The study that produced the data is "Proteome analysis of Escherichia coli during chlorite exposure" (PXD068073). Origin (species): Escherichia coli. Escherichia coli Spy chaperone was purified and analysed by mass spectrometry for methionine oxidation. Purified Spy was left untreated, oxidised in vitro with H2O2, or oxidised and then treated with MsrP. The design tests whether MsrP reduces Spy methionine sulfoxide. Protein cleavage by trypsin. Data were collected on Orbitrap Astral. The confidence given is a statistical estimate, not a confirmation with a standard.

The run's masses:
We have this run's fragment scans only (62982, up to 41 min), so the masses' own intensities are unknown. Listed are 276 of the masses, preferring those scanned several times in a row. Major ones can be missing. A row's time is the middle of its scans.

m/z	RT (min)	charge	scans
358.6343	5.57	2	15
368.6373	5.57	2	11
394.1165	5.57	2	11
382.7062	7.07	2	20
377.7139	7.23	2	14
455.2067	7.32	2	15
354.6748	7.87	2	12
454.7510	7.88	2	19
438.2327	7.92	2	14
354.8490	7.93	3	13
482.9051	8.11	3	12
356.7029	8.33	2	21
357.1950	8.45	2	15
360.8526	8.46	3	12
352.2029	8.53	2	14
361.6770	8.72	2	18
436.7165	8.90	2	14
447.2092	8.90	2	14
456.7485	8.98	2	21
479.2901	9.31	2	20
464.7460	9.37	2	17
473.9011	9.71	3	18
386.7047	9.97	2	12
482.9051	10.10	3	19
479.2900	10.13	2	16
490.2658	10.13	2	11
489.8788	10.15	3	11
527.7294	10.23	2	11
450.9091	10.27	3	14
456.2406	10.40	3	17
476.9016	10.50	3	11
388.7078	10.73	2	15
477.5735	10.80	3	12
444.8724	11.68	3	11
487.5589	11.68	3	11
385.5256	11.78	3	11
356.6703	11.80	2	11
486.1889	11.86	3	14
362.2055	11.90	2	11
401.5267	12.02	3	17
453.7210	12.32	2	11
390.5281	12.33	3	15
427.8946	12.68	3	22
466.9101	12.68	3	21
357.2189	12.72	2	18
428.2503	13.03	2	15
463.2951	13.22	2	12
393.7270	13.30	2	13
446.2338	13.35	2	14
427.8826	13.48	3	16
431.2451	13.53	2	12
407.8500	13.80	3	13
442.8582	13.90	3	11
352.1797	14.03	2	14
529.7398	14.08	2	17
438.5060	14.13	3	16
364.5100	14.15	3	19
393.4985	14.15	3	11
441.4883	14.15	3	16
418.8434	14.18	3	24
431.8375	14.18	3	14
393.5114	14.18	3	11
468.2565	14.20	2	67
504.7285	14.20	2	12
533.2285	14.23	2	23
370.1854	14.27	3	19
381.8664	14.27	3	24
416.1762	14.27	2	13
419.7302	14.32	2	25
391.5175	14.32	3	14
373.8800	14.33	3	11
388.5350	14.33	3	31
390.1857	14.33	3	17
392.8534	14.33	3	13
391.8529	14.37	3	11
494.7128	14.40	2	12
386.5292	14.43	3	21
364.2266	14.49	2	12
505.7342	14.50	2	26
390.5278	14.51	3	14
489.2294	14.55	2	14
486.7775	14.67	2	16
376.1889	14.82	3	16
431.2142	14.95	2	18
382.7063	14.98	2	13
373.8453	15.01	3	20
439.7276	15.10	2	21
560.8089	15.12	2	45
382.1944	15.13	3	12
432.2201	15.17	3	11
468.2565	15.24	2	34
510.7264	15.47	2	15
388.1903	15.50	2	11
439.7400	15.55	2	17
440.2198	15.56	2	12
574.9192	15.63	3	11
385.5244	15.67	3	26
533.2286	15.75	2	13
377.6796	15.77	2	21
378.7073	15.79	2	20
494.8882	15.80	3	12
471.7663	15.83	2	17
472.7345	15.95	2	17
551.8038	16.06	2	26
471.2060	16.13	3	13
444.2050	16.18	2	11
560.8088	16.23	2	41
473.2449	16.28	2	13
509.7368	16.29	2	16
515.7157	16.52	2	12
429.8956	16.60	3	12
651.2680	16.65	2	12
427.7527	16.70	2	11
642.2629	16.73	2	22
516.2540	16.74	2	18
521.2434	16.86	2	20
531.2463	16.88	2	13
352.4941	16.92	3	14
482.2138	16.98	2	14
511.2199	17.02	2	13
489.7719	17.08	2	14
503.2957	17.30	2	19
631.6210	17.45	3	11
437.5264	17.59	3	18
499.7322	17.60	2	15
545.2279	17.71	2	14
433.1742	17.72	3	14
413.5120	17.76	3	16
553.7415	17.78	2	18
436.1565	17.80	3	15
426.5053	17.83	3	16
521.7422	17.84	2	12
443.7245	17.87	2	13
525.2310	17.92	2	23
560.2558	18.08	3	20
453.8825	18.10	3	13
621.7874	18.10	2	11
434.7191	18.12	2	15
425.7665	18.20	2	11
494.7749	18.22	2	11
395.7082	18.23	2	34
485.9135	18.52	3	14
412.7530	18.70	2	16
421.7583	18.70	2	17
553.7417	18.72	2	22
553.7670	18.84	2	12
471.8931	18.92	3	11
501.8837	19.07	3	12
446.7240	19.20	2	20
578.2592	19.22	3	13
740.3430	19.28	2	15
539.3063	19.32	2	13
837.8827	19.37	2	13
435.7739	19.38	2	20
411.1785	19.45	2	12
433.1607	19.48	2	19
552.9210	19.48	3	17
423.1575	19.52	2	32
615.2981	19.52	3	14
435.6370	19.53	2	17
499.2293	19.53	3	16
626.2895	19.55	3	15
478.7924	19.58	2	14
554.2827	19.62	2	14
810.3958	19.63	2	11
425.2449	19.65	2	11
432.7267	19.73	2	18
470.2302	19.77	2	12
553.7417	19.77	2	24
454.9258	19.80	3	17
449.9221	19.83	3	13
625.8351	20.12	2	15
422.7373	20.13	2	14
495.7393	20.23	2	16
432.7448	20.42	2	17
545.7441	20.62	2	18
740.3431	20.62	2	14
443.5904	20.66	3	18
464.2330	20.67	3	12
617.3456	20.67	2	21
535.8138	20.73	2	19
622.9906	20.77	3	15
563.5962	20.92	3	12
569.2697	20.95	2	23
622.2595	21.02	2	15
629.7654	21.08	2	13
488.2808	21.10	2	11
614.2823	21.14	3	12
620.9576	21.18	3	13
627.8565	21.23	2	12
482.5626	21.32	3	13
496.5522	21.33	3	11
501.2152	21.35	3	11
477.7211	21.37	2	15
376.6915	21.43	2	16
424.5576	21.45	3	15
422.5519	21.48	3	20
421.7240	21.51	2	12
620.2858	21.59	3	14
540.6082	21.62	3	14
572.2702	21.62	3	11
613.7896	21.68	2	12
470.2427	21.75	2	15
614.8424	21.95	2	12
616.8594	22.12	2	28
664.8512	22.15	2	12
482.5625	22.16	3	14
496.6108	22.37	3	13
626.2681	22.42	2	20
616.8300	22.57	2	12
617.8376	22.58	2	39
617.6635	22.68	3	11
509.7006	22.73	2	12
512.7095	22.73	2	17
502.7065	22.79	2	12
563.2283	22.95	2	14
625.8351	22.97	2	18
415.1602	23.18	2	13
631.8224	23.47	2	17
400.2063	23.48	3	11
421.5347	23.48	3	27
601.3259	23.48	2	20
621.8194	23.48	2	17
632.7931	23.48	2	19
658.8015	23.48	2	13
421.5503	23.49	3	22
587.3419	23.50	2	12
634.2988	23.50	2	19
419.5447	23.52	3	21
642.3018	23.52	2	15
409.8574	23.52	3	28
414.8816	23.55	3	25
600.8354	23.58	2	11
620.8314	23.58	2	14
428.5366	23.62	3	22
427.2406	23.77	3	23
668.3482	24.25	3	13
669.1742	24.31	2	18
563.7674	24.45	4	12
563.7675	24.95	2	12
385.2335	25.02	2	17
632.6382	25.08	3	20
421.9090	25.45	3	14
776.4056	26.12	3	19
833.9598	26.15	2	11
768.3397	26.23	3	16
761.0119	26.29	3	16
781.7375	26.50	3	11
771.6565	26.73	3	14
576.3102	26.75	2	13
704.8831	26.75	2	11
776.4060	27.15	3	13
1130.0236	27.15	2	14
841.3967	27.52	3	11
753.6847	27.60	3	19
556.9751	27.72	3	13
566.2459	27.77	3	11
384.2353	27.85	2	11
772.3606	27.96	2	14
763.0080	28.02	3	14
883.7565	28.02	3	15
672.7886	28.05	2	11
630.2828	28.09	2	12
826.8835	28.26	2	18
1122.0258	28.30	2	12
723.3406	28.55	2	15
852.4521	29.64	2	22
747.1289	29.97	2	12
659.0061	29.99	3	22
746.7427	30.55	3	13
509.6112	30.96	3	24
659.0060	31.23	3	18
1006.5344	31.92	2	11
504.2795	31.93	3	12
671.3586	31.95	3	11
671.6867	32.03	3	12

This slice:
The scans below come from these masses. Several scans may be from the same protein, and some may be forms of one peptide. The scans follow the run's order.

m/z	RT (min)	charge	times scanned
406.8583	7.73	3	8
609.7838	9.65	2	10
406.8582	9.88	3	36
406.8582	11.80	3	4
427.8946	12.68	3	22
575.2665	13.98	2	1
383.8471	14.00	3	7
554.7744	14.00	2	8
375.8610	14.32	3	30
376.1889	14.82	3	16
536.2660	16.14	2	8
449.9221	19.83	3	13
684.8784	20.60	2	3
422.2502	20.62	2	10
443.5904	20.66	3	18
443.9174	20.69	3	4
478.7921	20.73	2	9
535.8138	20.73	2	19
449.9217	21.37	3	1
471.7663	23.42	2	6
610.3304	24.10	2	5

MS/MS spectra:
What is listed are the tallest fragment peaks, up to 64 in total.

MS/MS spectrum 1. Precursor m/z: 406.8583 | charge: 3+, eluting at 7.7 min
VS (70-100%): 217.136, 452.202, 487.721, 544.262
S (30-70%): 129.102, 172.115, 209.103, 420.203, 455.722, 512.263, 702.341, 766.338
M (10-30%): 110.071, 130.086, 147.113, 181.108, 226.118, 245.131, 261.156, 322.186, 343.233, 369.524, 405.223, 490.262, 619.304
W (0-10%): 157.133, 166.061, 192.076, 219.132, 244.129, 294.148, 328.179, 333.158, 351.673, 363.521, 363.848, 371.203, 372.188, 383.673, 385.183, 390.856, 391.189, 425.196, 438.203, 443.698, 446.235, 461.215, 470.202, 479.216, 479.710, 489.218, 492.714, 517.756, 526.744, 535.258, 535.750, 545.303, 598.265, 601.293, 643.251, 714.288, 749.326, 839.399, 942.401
Marked peaks:
y1 +K	147.113
y2 +N	261.156
y4 +TQ	490.262
y5 +E	619.304
y6 +M[Oxidation]	766.338
y6++	383.673
y7++ +H	452.202
y8++ +A	487.721
y9++ +L	544.262
b2 +ML	245.131
b8++	479.710
y1-H2O	129.102
y1-NH3	130.086
y2-NH3	244.129
y3-H2O	371.203
y3-NH3	372.188
y5-H2O	601.293
y6-CH4SO	702.341
y6-CH4SO++	351.673
y7-CH4SO	839.399
y7-CH4SO++	420.203
y8-CH4SO++	455.722
y9-CH4SO++	512.263
y9-H2O++	535.258
y9-NH3++	535.750
a2	217.136
internal AH-CO	181.108
internal AH	209.103
internal LAH	322.186
immonium H	110.071
Peptide: MLAHM[Oxidation]ETQNK (confidence 99%)

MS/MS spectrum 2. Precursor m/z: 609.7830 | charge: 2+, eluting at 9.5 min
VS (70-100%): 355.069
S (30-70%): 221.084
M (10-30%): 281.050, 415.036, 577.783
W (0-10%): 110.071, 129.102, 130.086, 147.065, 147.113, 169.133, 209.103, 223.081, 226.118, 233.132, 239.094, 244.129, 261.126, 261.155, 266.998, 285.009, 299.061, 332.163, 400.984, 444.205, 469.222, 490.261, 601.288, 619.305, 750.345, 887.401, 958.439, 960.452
Same neutral mass as scan 1, in a different charge state, but 2 min later. A modification may sit on another residue here, which would move the fragments between the two sites. Recurring here: that scan's y1, y2, y4 and y5.
Marked peaks:
y1 +K	147.113
y2 +N	261.155
y4 +TQ	490.261
y5 +E	619.305
y6 +M	750.345
y7 +H	887.401
y7++	444.205
y8 +A	958.439
b2 +M[Oxidation]L	261.126
b3 +A	332.163
b4 +H	469.222
y1-H2O	129.102
y1-NH3	130.086
y2-NH3	244.129
y5-H2O	601.288
a2	233.132
precursor-CH4SO++	577.783
immonium H	110.071
Peptide: M[Oxidation]LAHMETQNK (confidence 99%)

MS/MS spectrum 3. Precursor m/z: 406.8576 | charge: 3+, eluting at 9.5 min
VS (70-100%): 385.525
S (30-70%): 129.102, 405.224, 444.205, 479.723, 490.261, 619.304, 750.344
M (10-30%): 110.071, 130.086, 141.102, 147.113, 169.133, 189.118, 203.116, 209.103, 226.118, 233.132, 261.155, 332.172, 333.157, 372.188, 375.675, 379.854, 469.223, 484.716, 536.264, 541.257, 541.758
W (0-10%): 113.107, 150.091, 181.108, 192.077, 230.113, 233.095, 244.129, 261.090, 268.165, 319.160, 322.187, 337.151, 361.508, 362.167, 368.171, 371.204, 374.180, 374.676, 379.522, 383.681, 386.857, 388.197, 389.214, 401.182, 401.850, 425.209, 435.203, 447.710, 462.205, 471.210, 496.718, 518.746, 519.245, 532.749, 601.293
Same neutral mass as scan 2, in a different charge state and at about the same time. Recurring here: scan 2's b4, y1, y2, y4, y5, y6 and y7++.
Marked peaks:
y1 +K	147.113
y2 +N	261.155
y3 +Q	389.214
y4 +T	490.261
y5 +E	619.304
y6 +M	750.344
y6++	375.675
y7++ +H	444.205
y8++ +A	479.723
y9++ +L	536.264
b4	469.223
y1-H2O	129.102
y1-NH3	130.086
y2-NH3	244.129
y3-H2O	371.204
y3-NH3	372.188
y5-H2O	601.293
y7-H2O++	435.203
y8-NH3++	471.210
b3-CH4SO	268.165
b4-CH4SO	405.224
a2	233.132
precursor-CH4SO+++	385.525
precursor-NH3+++	401.182
internal LAH	322.187
immonium H	110.071
Peptide: M[Oxidation]LAHMETQNK (confidence 99%)

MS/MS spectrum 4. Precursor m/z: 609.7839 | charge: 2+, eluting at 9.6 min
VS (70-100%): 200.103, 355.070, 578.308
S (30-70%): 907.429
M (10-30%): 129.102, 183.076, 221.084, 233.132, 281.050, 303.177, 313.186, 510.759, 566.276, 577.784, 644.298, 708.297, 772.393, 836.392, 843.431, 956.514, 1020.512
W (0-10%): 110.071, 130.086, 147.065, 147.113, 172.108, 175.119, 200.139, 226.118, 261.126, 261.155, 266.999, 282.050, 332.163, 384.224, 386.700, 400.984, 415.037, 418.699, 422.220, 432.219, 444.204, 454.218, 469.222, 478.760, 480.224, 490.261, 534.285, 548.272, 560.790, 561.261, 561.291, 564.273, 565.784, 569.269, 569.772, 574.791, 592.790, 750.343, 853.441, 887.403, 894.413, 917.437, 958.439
The same neutral mass as scan 1, in a different charge state, but 2 min later. A modification may sit on another residue here, which would move the fragments between the two sites. Recurring here: that scan's y1, y2 and y4.
Marked peaks:
y1 +K	147.113
y2 +N	261.155
y4 +TQ	490.261
y6 +ME	750.343
y7 +H	887.403
y7++	444.204
y8 +A	958.439
b2 +M[Oxidation]L	261.126
b3 +A	332.163
b4 +H	469.222
y1-H2O	129.102
y1-NH3	130.086
b8-CH4SO	894.413
a2	233.132
precursor-CH4SO++	577.784
immonium H	110.071
Peptide: M[Oxidation]LAHMETQNK (confidence 85%)

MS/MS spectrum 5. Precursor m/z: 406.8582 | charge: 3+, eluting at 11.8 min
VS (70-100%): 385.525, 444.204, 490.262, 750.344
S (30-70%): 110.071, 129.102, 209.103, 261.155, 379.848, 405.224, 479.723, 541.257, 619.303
The same precursor as scan 1, but 4 min later. A modification may sit on another residue here, which would move the fragments between the two sites. Recurring here: that scan's y2, y4 and y5.
Marked peaks:
y2 +NK	261.155
y4 +TQ	490.262
y5 +E	619.303
y6 +M	750.344
y7++ +H	444.204
y8++ +A	479.723
y1-H2O	129.102
b4-CH4SO	405.224
precursor-CH4SO+++	385.525
internal AH	209.103
immonium H	110.071
Peptide: M[Oxidation]LAHMETQNK (confidence 99%)

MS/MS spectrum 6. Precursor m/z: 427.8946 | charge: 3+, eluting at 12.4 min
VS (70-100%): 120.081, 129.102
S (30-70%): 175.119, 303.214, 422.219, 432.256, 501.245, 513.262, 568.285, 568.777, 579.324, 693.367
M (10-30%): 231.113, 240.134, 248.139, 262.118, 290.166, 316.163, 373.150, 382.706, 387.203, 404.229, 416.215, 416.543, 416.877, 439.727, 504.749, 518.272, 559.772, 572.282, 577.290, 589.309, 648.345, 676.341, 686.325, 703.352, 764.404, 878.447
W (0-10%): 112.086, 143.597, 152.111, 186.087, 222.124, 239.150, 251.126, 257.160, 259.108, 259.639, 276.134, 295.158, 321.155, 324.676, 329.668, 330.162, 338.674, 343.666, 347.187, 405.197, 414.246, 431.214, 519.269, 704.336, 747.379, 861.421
Marked peaks:
y1 +R	175.119
y2 +K	303.214
y2++	152.111
y3 +E	432.256
y4 +F	579.324
y4++	290.166
y5 +N	693.367
y5++	347.187
y6 +A	764.404
y6++	382.706
y7 +N	878.447
y7++	439.727
y8++ +F	513.262
y9++ +Q	577.290
b2 +KQ	257.160
b3 +F	404.229
b4 +N	518.272
b4++	259.639
b5 +A	589.309
b5++	295.158
b6 +N	703.352
y2-NH3++	143.597
y3-H2O	414.246
y5-NH3	676.341
y5-NH3++	338.674
y6-NH3	747.379
y7-NH3	861.421
y7-NH3++	431.214
y8-NH3++	504.749
y9-H2O++	568.285
y9-NH3++	568.777
b2-H2O	239.150
b2-NH3	240.134
b2-H2O++	120.081
b3-NH3	387.203
b4-NH3	501.245
b4-NH3++	251.126
b5-NH3	572.282
b6-NH3	686.325
b6-NH3++	343.666
precursor-NH3+++	422.219
internal NA	186.087
internal QF-CO	248.139
internal FN	262.118
internal QF	276.134
immonium R-NH3	112.086
Peptide: KQFNANFEKR (confidence 99%)

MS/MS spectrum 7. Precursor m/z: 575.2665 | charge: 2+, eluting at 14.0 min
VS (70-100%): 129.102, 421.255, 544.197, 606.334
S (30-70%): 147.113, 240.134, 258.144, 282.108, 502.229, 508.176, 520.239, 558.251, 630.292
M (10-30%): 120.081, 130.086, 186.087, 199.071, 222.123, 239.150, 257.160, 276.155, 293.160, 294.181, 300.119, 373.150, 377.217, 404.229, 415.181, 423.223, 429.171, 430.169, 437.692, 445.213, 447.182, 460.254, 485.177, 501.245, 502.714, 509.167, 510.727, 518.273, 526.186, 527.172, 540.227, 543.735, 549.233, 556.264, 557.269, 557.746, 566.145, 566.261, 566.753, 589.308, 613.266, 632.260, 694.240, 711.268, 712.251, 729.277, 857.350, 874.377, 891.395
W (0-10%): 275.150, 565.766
Marked peaks: none
Peptide: no confident match

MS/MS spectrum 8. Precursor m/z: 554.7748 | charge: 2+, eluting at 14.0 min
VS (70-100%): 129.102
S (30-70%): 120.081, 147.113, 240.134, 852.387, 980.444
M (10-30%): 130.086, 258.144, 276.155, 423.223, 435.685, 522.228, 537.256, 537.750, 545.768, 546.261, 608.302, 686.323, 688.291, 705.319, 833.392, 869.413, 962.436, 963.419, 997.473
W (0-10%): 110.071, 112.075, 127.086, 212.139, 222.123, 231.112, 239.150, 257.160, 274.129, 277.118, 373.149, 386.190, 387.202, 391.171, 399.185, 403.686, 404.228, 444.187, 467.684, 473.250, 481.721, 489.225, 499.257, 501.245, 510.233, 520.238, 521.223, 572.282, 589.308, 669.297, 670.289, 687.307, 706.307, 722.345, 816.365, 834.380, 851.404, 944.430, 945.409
Compared with scan 6, this peptide measures about 173.13 Da lighter. Shared peaks include scan 6's b2 and b3. Moved by the same mass: that scan's y7 to 705.319 (y6 here).
Marked peaks:
y1 +K	147.113
y2 +E	276.155
y3 +F	423.223
y5 +AN	608.302
y6 +N[Ammonia-loss]	705.319
y7 +F	852.387
y8 +Q	980.444
b2 +KQ	257.160
b3 +F	404.228
b4 +N[Ammonia-loss]	501.245
b5 +A	572.282
b6 +N	686.323
b7 +F	833.392
b8 +E	962.436
b8++	481.721
y1-H2O	129.102
y1-NH3	130.086
y2-H2O	258.144
y4-NH3	520.238
y6-H2O	687.307
y6-NH3	688.291
y7-H2O	834.380
y8-NH3	963.419
b2-H2O	239.150
b2-NH3	240.134
b3-NH3	387.202
b6-NH3	669.297
b7-NH3	816.365
b8-H2O	944.430
b8-NH3	945.409
a4	473.250
precursor-H2O++	545.768
precursor-NH3++	546.261
internal FE	277.118
internal QFN[Ammonia-loss]	373.149
internal QFN[Ammonia-loss]A	444.187
immonium F	120.081
Peptide: KQFN[Ammonia-loss]ANFEK (confidence 60%); KQFNAN[Ammonia-loss]FEK (confidence 15%)

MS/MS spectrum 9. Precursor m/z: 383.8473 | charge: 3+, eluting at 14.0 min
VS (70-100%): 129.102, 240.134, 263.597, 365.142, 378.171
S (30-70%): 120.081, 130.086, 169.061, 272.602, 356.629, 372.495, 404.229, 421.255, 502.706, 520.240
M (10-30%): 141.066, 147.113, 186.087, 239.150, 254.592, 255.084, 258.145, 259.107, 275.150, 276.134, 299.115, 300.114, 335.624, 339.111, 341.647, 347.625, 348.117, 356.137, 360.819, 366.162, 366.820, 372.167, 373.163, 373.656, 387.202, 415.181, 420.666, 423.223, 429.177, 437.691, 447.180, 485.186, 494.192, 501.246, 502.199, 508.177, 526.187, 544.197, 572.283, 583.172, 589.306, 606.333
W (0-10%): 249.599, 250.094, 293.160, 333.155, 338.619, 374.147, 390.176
Compared with scan 6, this peptide measures about 132.14 Da lighter. Shared peaks include scan 6's b3 and b5. Moved by the same mass, divided by the ion's charge: scan 6's y3 to 300.114 (y2 here), y4 to 447.180 (y3 here), y7++ to 373.656 (y6++ here).
Marked peaks:
y1 +K	147.113
y2 +E[Cation:Al]	300.114
y3 +F	447.180
y6++ +NAN	373.656
b3 +KQF	404.229
b5 +NA	589.306
y1-H2O	129.102
y1-NH3	130.086
y3-H2O	429.177
y4-NH3	544.197
y4-NH3++	272.602
y6-NH3++	365.142
y8-NH3++	502.706
b2-H2O	239.150
b2-NH3	240.134
b2-H2O++	120.081
b3-NH3	387.202
b4-NH3	501.246
b5-NH3	572.283
precursor-NH3+++	378.171
internal NA	186.087
internal QF	276.134
internal FNA	333.155
internal QFN	390.176
Peptide: KQFNANFEK and an aluminium ion in place of three protons (+23.958 Da), position not fixed by the fragments (confidence 90%)

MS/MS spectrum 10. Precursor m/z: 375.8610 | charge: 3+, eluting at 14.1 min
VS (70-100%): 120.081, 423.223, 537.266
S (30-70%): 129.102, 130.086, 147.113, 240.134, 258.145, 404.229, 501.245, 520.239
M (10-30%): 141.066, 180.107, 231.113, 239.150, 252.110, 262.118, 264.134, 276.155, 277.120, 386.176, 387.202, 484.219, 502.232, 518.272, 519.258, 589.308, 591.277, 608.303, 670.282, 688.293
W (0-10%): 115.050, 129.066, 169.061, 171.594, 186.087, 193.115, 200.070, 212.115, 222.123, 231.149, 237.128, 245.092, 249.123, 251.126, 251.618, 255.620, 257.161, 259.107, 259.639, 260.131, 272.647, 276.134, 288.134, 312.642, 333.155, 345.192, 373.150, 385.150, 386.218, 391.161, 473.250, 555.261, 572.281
Against scan 9, the neutral mass is about 23.96 Da lighter. Shared peaks include scan 9's b3, b5 and y1. Shifted by that mass: scan 9's y2 to 276.155, y3 to 423.223.
Marked peaks:
y1 +K	147.113
y2 +E	276.155
y3 +F	423.223
y3++	212.115
y4 +N	537.266
y5 +A	608.303
b2 +KQ	257.161
b3 +F	404.229
b4 +N	518.272
b4++	259.639
b5 +A	589.308
y1-H2O	129.102
y1-NH3	130.086
y2-H2O	258.145
y4-H2O	519.258
y4-NH3	520.239
y4-H2O++	260.131
y5-NH3	591.277
b2-H2O	239.150
b2-NH3	240.134
b2-H2O++	120.081
b3-H2O	386.218
b3-NH3	387.202
b4-NH3	501.245
b4-NH3++	251.126
b5-NH3	572.281
internal NA	186.087
internal FE-CO	249.123
internal FE-H2O	259.107
internal FN	262.118
internal QF	276.134
internal FE	277.120
internal FNA	333.155
internal NFE-H2O	373.150
internal NFE	391.161
Peptide: KQFNANFEK (confidence 99%)

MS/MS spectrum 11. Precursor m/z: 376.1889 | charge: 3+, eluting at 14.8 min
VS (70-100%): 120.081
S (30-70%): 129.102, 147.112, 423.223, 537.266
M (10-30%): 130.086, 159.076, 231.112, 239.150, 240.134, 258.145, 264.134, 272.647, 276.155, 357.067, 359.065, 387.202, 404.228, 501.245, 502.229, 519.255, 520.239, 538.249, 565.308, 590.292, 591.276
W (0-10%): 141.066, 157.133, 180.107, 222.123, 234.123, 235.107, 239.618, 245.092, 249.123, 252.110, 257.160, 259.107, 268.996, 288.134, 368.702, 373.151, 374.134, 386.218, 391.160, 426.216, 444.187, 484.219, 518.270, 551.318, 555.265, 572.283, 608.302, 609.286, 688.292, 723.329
Against scan 10, the neutral mass is about 0.98 Da heavier. Shared peaks include scan 10's b2, b3, y1, y2, y3, y4 and y5. Shifted by that mass: scan 10's b4 to 519.255, b5 to 590.292.
Marked peaks:
y1 +K	147.112
y2 +E	276.155
y3 +F	423.223
y4 +N	537.266
y5 +A	608.302
y6 +N[Deamidated]	723.329
b2 +KQ	257.160
b3 +F	404.228
b4 +N[Deamidated]	519.255
b5 +A	590.292
y1-H2O	129.102
y1-NH3	130.086
y2-H2O	258.145
y4-NH3	520.239
y5-NH3	591.276
b2-H2O	239.150
b2-NH3	240.134
b2-H2O++	120.081
b3-H2O	386.218
b3-NH3	387.202
b4-H2O	501.245
b4-NH3	502.229
b5-H2O	572.283
internal QFN[Deamidated]	391.160
Peptide: KQFN[Deamidated]ANFEK (confidence 85%); KQFNAN[Deamidated]FEK (confidence 10%)

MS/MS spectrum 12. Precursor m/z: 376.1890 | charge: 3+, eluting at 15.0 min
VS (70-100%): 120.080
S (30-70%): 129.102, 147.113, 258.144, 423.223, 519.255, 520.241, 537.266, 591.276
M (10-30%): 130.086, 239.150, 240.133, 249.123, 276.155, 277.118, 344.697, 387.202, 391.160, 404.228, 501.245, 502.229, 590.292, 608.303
Same precursor as scan 11 and at about the same time. Recurring here: scan 11's b3, b4, b5, y1, y2, y3, y4 and y5.
Marked peaks:
y1 +K	147.113
y2 +E	276.155
y3 +F	423.223
y4 +N	537.266
y5 +A	608.303
b3 +KQF	404.228
b4 +N[Deamidated]	519.255
b5 +A	590.292
y1-H2O	129.102
y1-NH3	130.086
y2-H2O	258.144
y4-NH3	520.241
y5-NH3	591.276
b2-H2O	239.150
b2-NH3	240.133
b2-H2O++	120.080
b3-NH3	387.202
b4-H2O	501.245
b4-NH3	502.229
internal FE-CO	249.123
internal FE	277.118
internal QFN[Deamidated]	391.160
Peptide: KQFN[Deamidated]ANFEK (confidence 95%)

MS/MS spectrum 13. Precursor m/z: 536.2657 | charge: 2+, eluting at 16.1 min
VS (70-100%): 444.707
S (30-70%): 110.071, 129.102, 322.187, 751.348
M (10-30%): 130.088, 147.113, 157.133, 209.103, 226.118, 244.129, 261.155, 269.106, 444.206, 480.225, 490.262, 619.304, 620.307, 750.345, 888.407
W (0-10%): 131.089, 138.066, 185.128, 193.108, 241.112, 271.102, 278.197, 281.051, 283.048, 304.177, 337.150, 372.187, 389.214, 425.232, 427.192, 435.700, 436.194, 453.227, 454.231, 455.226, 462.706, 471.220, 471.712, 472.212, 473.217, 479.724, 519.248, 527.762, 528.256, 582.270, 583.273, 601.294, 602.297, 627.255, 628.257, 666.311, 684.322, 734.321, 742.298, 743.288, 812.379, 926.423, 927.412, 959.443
Compared with scan 3, this peptide measures about 147.03 Da lighter. Recurring here: that scan's y1, y2, y3, y4, y5, y6, y7++ and y8++. Moved by the same mass: scan 3's b4 to 322.187 (b3 here).
Marked peaks:
y1 +K	147.113
y2 +N	261.155
y3 +Q	389.214
y4 +T	490.262
y5 +E	619.304
y6 +M	750.345
y7++ +H	444.206
y8++ +A	479.724
b2 +LA	185.128
b3 +H	322.187
b4 +M	453.227
b5 +E	582.270
y1-H2O	129.102
y1-NH3	130.088
y2-NH3	244.129
y3-NH3	372.187
y5-H2O	601.294
b3-H2O	304.177
a2	157.133
a4	425.232
internal AH	209.103
internal HM-CO	241.112
internal HM	269.106
immonium H	110.071
y1-NH3 iso1	131.089
Peptide: LAHMETQNK (confidence 99%)

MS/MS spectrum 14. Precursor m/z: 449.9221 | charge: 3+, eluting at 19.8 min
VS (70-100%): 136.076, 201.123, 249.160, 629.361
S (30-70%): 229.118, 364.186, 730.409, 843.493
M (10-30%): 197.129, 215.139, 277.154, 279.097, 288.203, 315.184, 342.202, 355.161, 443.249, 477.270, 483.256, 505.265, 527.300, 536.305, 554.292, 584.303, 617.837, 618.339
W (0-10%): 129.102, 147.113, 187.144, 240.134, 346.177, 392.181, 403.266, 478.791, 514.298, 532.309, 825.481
Marked peaks:
y1 +K	147.113
y3 +QK	403.266
y4 +E	532.309
y5 +P	629.361
y5++	315.184
y6 +T	730.409
y7 +L	843.493
y8++ +I	478.791
y9++ +N[Deamidated]	536.305
y10++ +Y	617.837
b2 +IY	277.154
b3 +N[Deamidated]	392.181
b4 +I	505.265
y1-H2O	129.102
y4-H2O	514.298
y7-H2O	825.481
y9-H2O++	527.300
a2	249.160
a3	364.186
a4	477.270
internal LT-CO	187.144
internal LT-H2O	197.129
internal N[Deamidated]I-CO	201.123
internal LT	215.139
internal N[Deamidated]I	229.118
internal YN[Deamidated]	279.097
internal N[Deamidated]IL	342.202
internal PEQ	355.161
internal N[Deamidated]ILT	443.249
internal PEQK	483.256
immonium Y	136.076
y10++ iso1	618.339
Peptide: IYN[Deamidated]ILTPEQKK (confidence 99%)

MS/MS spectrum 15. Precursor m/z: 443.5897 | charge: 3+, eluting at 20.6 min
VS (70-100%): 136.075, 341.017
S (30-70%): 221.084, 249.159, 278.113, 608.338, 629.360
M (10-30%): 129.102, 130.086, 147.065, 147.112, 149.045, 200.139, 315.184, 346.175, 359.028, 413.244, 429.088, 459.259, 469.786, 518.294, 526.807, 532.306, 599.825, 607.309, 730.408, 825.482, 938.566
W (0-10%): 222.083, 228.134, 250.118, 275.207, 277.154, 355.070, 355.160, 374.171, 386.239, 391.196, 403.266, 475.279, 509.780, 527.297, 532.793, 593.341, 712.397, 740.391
Against scan 14, the neutral mass is about 19.00 Da lighter. Recurring here: scan 14's b2, y1, y3, y4, y5 and y5++. Moved by the same mass, divided by the ion's charge: that scan's y9++ to 526.807, y10++ to 608.338.
Marked peaks:
y1 +K	147.112
y2 +K	275.207
y3 +Q	403.266
y4 +E	532.306
y5 +P	629.360
y5++	315.184
y6 +T[Dehydrated]	712.397
y7 +L	825.482
y7++	413.244
y8 +I	938.566
y8++	469.786
y9++ +N	526.807
y10++ +Y	608.338
b2 +IY	277.154
b3 +N	391.196
y1-H2O	129.102
y1-NH3	130.086
y3-NH3	386.239
y9-NH3++	518.294
y10-NH3++	599.825
b3-NH3	374.171
a2	249.159
internal NI-CO	200.139
internal NI	228.134
internal YN-CO	250.118
internal YN	278.113
internal PEQ	355.160
immonium Y	136.075
Peptide: IYNILT[Dehydrated]PEQKK (confidence 60%)

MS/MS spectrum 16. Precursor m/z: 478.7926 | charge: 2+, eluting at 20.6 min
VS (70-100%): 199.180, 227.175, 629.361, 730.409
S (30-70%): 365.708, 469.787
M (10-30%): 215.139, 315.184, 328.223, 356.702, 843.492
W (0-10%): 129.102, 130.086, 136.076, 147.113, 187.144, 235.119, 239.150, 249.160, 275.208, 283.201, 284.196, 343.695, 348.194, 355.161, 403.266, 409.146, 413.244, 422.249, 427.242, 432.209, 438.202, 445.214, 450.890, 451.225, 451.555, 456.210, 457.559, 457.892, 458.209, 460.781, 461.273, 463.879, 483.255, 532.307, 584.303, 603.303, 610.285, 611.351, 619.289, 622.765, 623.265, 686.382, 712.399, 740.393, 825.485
Compared with scan 14, the neutral mass is about 391.17 Da lighter. Recurring here: scan 14's y1, y3, y4, y5, y5++, y6 and y7. Shifted by that mass, divided by the ion's charge: scan 14's y10++ to 422.249 (y7++ here).
Marked peaks:
y1 +K	147.113
y2 +K	275.208
y3 +Q	403.266
y4 +E	532.307
y5 +P	629.361
y5++	315.184
y6 +T	730.409
y6++	365.708
y7 +L	843.492
y7++	422.249
b2 +IL	227.175
b3 +T	328.223
y1-H2O	129.102
y1-NH3	130.086
y5-H2O	611.351
y6-H2O	712.399
y6-H2O++	356.702
y7-H2O	825.485
y7-H2O++	413.244
a2	199.180
precursor-H2O++	469.787
internal LT-CO	187.144
internal LT	215.139
internal PEQ	355.161
internal TPEQ	456.210
internal PEQK	483.255
Peptide: ILTPEQKK (confidence 99%)

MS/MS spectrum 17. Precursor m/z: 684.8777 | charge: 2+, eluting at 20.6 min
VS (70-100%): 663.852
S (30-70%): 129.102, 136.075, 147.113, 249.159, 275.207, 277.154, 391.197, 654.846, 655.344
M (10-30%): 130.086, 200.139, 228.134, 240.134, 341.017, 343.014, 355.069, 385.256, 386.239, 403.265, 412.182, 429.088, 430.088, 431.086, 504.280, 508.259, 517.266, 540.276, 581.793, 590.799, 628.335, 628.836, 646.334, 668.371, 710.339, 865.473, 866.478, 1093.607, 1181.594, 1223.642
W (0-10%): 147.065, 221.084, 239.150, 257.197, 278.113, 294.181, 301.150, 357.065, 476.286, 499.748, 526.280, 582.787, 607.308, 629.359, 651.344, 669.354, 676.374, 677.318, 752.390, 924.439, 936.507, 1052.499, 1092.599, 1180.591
Against scan 14, this peptide measures about 21.00 Da heavier. The peaks in common include that scan's b2, y1 and y3. Shifted by that mass, divided by the ion's charge: scan 14's y10++ to 628.335.
Marked peaks:
y1 +K	147.113
y2 +K	275.207
y3 +Q	403.265
y5 +PE[Cation:Na]	651.344
y6 +T	752.390
y7 +L	865.473
y9 +NI	1092.599
y10++ +Y	628.335
b2 +IY	277.154
b3 +N	391.197
b4 +I	504.280
y1-H2O	129.102
y1-NH3	130.086
y2-H2O	257.197
y3-H2O	385.256
y3-NH3	386.239
a2	249.159
a4	476.286
immonium Y	136.075
y10++ iso1	628.836
y7 iso1	866.478
y9 iso1	1093.607
Peptide: IYNILTPEQKK and a sodium ion in place of a proton (+21.982 Da), position not fixed by the fragments (confidence 90%)

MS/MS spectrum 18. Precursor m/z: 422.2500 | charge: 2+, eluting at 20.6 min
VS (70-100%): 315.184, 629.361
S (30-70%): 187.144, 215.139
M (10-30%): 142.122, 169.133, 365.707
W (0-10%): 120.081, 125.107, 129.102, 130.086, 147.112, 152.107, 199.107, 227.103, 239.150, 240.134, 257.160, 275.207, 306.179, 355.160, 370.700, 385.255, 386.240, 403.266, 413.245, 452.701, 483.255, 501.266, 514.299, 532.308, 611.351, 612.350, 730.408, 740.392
Relative to scan 16, the neutral mass is about 113.09 Da lighter. The peaks in common include scan 16's y1, y2, y3, y4, y5, y5++, y6 and y6++. Moved by the same mass: that scan's b3 to 215.139 (b2 here).
Marked peaks:
y1 +K	147.112
y2 +K	275.207
y3 +Q	403.266
y4 +E	532.308
y5 +P	629.361
y5++	315.184
y6 +T	730.408
y6++	365.707
b2 +LT	215.139
y1-H2O	129.102
y1-NH3	130.086
y3-H2O	385.255
y3-NH3	386.240
y4-H2O	514.299
y5-H2O	611.351
y5-H2O++	306.179
a2	187.144
precursor-H2O++	413.245
internal TP	199.107
internal PE	227.103
internal QK	257.160
internal PEQ	355.160
internal PEQK	483.255
Peptide: LTPEQKK (confidence 99%)

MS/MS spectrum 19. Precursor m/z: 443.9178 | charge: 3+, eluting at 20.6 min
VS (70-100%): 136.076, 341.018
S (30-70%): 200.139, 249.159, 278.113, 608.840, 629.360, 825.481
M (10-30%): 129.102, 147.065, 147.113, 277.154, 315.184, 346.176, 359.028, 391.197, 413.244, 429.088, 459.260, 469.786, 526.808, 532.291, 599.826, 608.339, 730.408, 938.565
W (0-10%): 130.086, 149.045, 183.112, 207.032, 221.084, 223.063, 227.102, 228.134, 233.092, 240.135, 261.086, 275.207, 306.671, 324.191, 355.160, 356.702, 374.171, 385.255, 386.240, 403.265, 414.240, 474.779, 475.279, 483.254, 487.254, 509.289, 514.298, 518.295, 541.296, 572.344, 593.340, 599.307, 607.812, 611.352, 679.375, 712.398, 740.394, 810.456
Compared with scan 14, the neutral mass is about 18.01 Da lighter. Recurring here: that scan's b2, y1, y3, y5, y5++ and y6. Shifted by that mass: that scan's b3 to 374.171, b4 to 487.254.
Marked peaks:
y1 +K	147.113
y2 +K	275.207
y3 +Q	403.265
y5 +PE	629.360
y5++	315.184
y6 +T	730.408
b2 +IY	277.154
b3 +N[Ammonia-loss]	374.171
b4 +I	487.254
y1-H2O	129.102
y1-NH3	130.086
y3-H2O	385.255
y3-NH3	386.240
y4-H2O	514.298
y5-H2O	611.352
y5-NH3++	306.671
y6-H2O	712.398
y6-H2O++	356.702
y7-H2O	825.481
y7-H2O++	413.244
y8-H2O	938.565
y8-H2O++	469.786
y9-H2O++	518.295
y10-H2O++	599.826
a2	249.159
a3	346.176
a4	459.260
internal PE	227.102
internal YN[Ammonia-loss]-CO	233.092
internal YN[Ammonia-loss]	261.086
internal N[Ammonia-loss]IL	324.191
internal PEQ	355.160
internal PEQK	483.254
immonium Y	136.076
Peptide: IYN[Ammonia-loss]ILTPEQKK (confidence 65%)

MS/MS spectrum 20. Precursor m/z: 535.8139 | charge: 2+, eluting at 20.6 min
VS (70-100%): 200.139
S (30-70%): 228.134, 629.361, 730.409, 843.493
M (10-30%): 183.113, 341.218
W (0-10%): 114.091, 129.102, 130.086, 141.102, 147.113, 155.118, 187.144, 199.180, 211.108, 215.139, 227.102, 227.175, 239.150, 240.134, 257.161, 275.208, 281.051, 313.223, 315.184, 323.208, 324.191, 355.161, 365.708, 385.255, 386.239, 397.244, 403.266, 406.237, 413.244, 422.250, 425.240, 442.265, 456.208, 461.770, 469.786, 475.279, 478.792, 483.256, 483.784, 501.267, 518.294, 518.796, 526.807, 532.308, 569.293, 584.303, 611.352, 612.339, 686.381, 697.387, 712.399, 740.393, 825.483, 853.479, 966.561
Compared with scan 16, this peptide measures about 114.04 Da heavier. The peaks in common include that scan's y3, y4, y5, y5++, y6, y6++, y7 and y7++. Shifted by that mass: scan 16's b2 to 341.218 (b3 here), b3 to 442.265 (b4 here).
Marked peaks:
y1 +K	147.113
y2 +K	275.208
y3 +Q	403.266
y4 +E	532.308
y5 +P	629.361
y5++	315.184
y6 +T	730.409
y6++	365.708
y7 +L	843.493
y7++	422.250
y8++ +I	478.792
b2 +NI	228.134
b3 +L	341.218
b4 +T	442.265
y1-H2O	129.102
y1-NH3	130.086
y3-H2O	385.255
y3-NH3	386.239
y5-H2O	611.352
y5-NH3	612.339
y6-H2O	712.399
y7-H2O	825.483
y7-H2O++	413.244
y8-H2O++	469.786
b2-NH3	211.108
b3-H2O	323.208
b3-NH3	324.191
b4-NH3	425.240
a2	200.139
a3	313.223
precursor-H2O++	526.807
internal LT-CO	187.144
internal IL-CO	199.180
internal LT	215.139
internal PE	227.102
internal IL	227.175
internal QK	257.161
internal PEQ	355.161
internal TPEQ	456.208
internal PEQK	483.256
Peptide: NILTPEQKK (confidence 99%)

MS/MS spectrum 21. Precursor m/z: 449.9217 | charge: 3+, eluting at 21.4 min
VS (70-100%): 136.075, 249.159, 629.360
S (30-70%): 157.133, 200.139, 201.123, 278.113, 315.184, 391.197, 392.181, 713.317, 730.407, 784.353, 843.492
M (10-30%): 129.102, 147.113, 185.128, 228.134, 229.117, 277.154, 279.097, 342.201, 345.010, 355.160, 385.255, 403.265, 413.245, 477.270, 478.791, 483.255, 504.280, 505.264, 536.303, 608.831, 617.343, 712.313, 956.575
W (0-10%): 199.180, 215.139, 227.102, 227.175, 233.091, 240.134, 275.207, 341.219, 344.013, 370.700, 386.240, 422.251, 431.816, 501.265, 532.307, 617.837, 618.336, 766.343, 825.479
The same precursor as scan 14, but 2 min later. The peaks in common include scan 14's y4, y5, y5++, y6, y7, y8++, y9++ and y10++.
Marked peaks:
y1 +K	147.113
y2 +K	275.207
y3 +Q	403.265
y4 +E	532.307
y5 +P	629.360
y5++	315.184
y6 +T	730.407
y7 +L	843.492
y7++	422.251
y8 +I	956.575
y8++	478.791
y9++ +N[Deamidated]	536.303
y10++ +Y	617.837
b2 +IY	277.154
b3 +N[Deamidated]	392.181
b4 +I	505.264
y1-H2O	129.102
y3-H2O	385.255
y3-NH3	386.240
y7-H2O	825.479
y7-H2O++	413.245
y10-H2O++	608.831
a2	249.159
a4	477.270
internal IL-CO	199.180
internal N[Deamidated]I-CO	201.123
internal LT	215.139
internal PE	227.102
internal IL	227.175
internal N[Deamidated]I	229.117
internal YN[Deamidated]	279.097
internal N[Deamidated]IL	342.201
internal PEQ	355.160
internal PEQK	483.255
immonium Y	136.075
y10++ iso1	618.336
Peptide: IYN[Deamidated]ILTPEQKK (confidence 99%)

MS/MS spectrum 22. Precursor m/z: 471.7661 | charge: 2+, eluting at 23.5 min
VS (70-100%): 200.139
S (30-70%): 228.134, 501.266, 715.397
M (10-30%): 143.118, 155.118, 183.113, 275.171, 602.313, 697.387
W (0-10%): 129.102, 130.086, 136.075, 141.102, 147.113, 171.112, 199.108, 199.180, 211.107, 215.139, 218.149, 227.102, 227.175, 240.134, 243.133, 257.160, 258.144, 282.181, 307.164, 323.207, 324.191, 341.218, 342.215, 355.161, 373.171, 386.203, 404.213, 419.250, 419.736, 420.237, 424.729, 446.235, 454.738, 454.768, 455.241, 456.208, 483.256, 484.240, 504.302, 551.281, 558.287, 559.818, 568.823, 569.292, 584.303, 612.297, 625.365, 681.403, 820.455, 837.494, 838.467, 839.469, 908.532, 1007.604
Compared with scan 20, this peptide measures about 128.10 Da lighter. Shared peaks include scan 20's b2, b3 and y1. Shifted by that mass: that scan's y3 to 275.171 (y2 here), y4 to 404.213 (y3 here), y5 to 501.266 (y4 here), y6 to 602.313 (y5 here), y7 to 715.397 (y6 here).
Marked peaks:
y1 +K	147.113
y2 +Q	275.171
y3 +E	404.213
y4 +P	501.266
y5 +T	602.313
y6 +L	715.397
b2 +NI	228.134
b3 +L	341.218
y1-H2O	129.102
y1-NH3	130.086
y2-H2O	257.160
y2-NH3	258.144
y3-H2O	386.203
y4-H2O	483.256
y4-NH3	484.240
y5-H2O	584.303
y6-H2O	697.387
b2-NH3	211.107
b3-H2O	323.207
b3-NH3	324.191
a2	200.139
internal TP-CO	171.112
internal TP	199.108
internal IL-CO	199.180
internal LT	215.139
internal PE	227.102
internal IL	227.175
internal PEQ	355.161
internal TPEQ	456.208
Peptide: NILTPEQK (confidence 99%)

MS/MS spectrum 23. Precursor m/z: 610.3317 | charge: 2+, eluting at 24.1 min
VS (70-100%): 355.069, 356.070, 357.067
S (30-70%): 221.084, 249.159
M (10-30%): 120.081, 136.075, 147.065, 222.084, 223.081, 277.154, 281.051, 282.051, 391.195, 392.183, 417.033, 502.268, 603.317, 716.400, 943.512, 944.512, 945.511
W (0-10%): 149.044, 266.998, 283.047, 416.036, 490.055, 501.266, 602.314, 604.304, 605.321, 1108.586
Compared with scan 21, the neutral mass is about 128.09 Da lighter. Recurring here: scan 21's b2 and b3. Moved by the same mass: scan 21's y5 to 501.266 (y4 here), y6 to 602.314 (y5 here).
Marked peaks:
y4	501.266
y5 +T	602.314
y8 +N[Deamidated]IL	943.512
b2 +IY	277.154
b3 +N[Deamidated]	392.183
a2	249.159
immonium Y	136.075
Peptide: IYN[Deamidated]ILTPEQK (confidence 85%)

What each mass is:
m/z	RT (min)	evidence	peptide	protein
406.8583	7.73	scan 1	MLAHM[Oxidation]ETQNK	spy
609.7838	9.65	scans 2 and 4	M[Oxidation]LAHMETQNK	spy
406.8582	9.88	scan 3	M[Oxidation]LAHMETQNK	spy
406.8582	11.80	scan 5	M[Oxidation]LAHMETQNK	spy
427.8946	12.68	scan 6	KQFNANFEKR	spy
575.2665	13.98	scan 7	unknown	-
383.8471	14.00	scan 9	KQFNANFEK, carrying an aluminium ion in place of three protons (+23.958 Da) at an undetermined site	spy
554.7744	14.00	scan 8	KQFN[Ammonia-loss]ANFEK (uncertain)	spy, if the peptide is right
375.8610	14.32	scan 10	KQFNANFEK	spy
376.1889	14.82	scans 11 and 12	KQFN[Deamidated]ANFEK	spy
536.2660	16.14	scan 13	LAHMETQNK	spy
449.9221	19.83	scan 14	IYN[Deamidated]ILTPEQKK	spy
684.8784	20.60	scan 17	IYNILTPEQKK plus a sodium ion in place of a proton (+21.982 Da), site not determined	spy
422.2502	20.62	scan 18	LTPEQKK	spy
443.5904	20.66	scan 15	IYNILT[Dehydrated]PEQKK (uncertain)	spy, if the peptide is right
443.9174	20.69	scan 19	IYN[Ammonia-loss]ILTPEQKK (uncertain)	spy, if the peptide is right
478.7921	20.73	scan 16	ILTPEQKK	spy
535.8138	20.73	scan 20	NILTPEQKK	spy
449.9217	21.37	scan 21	IYN[Deamidated]ILTPEQKK	spy
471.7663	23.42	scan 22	NILTPEQK	spy
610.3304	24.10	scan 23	IYN[Deamidated]ILTPEQK	spy

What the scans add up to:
- Scans 1, 2, 3, 4, 5, 6, 9, 10, 11, 12, 13, 14, 16, 17, 18, 20, 21, 22 and 23: 10 peptides of Periplasmic chaperone Spy (spy, P77754). These scans cover residues 116-145 of its 161 residues. Scans 8, 15 and 19 may belong here too.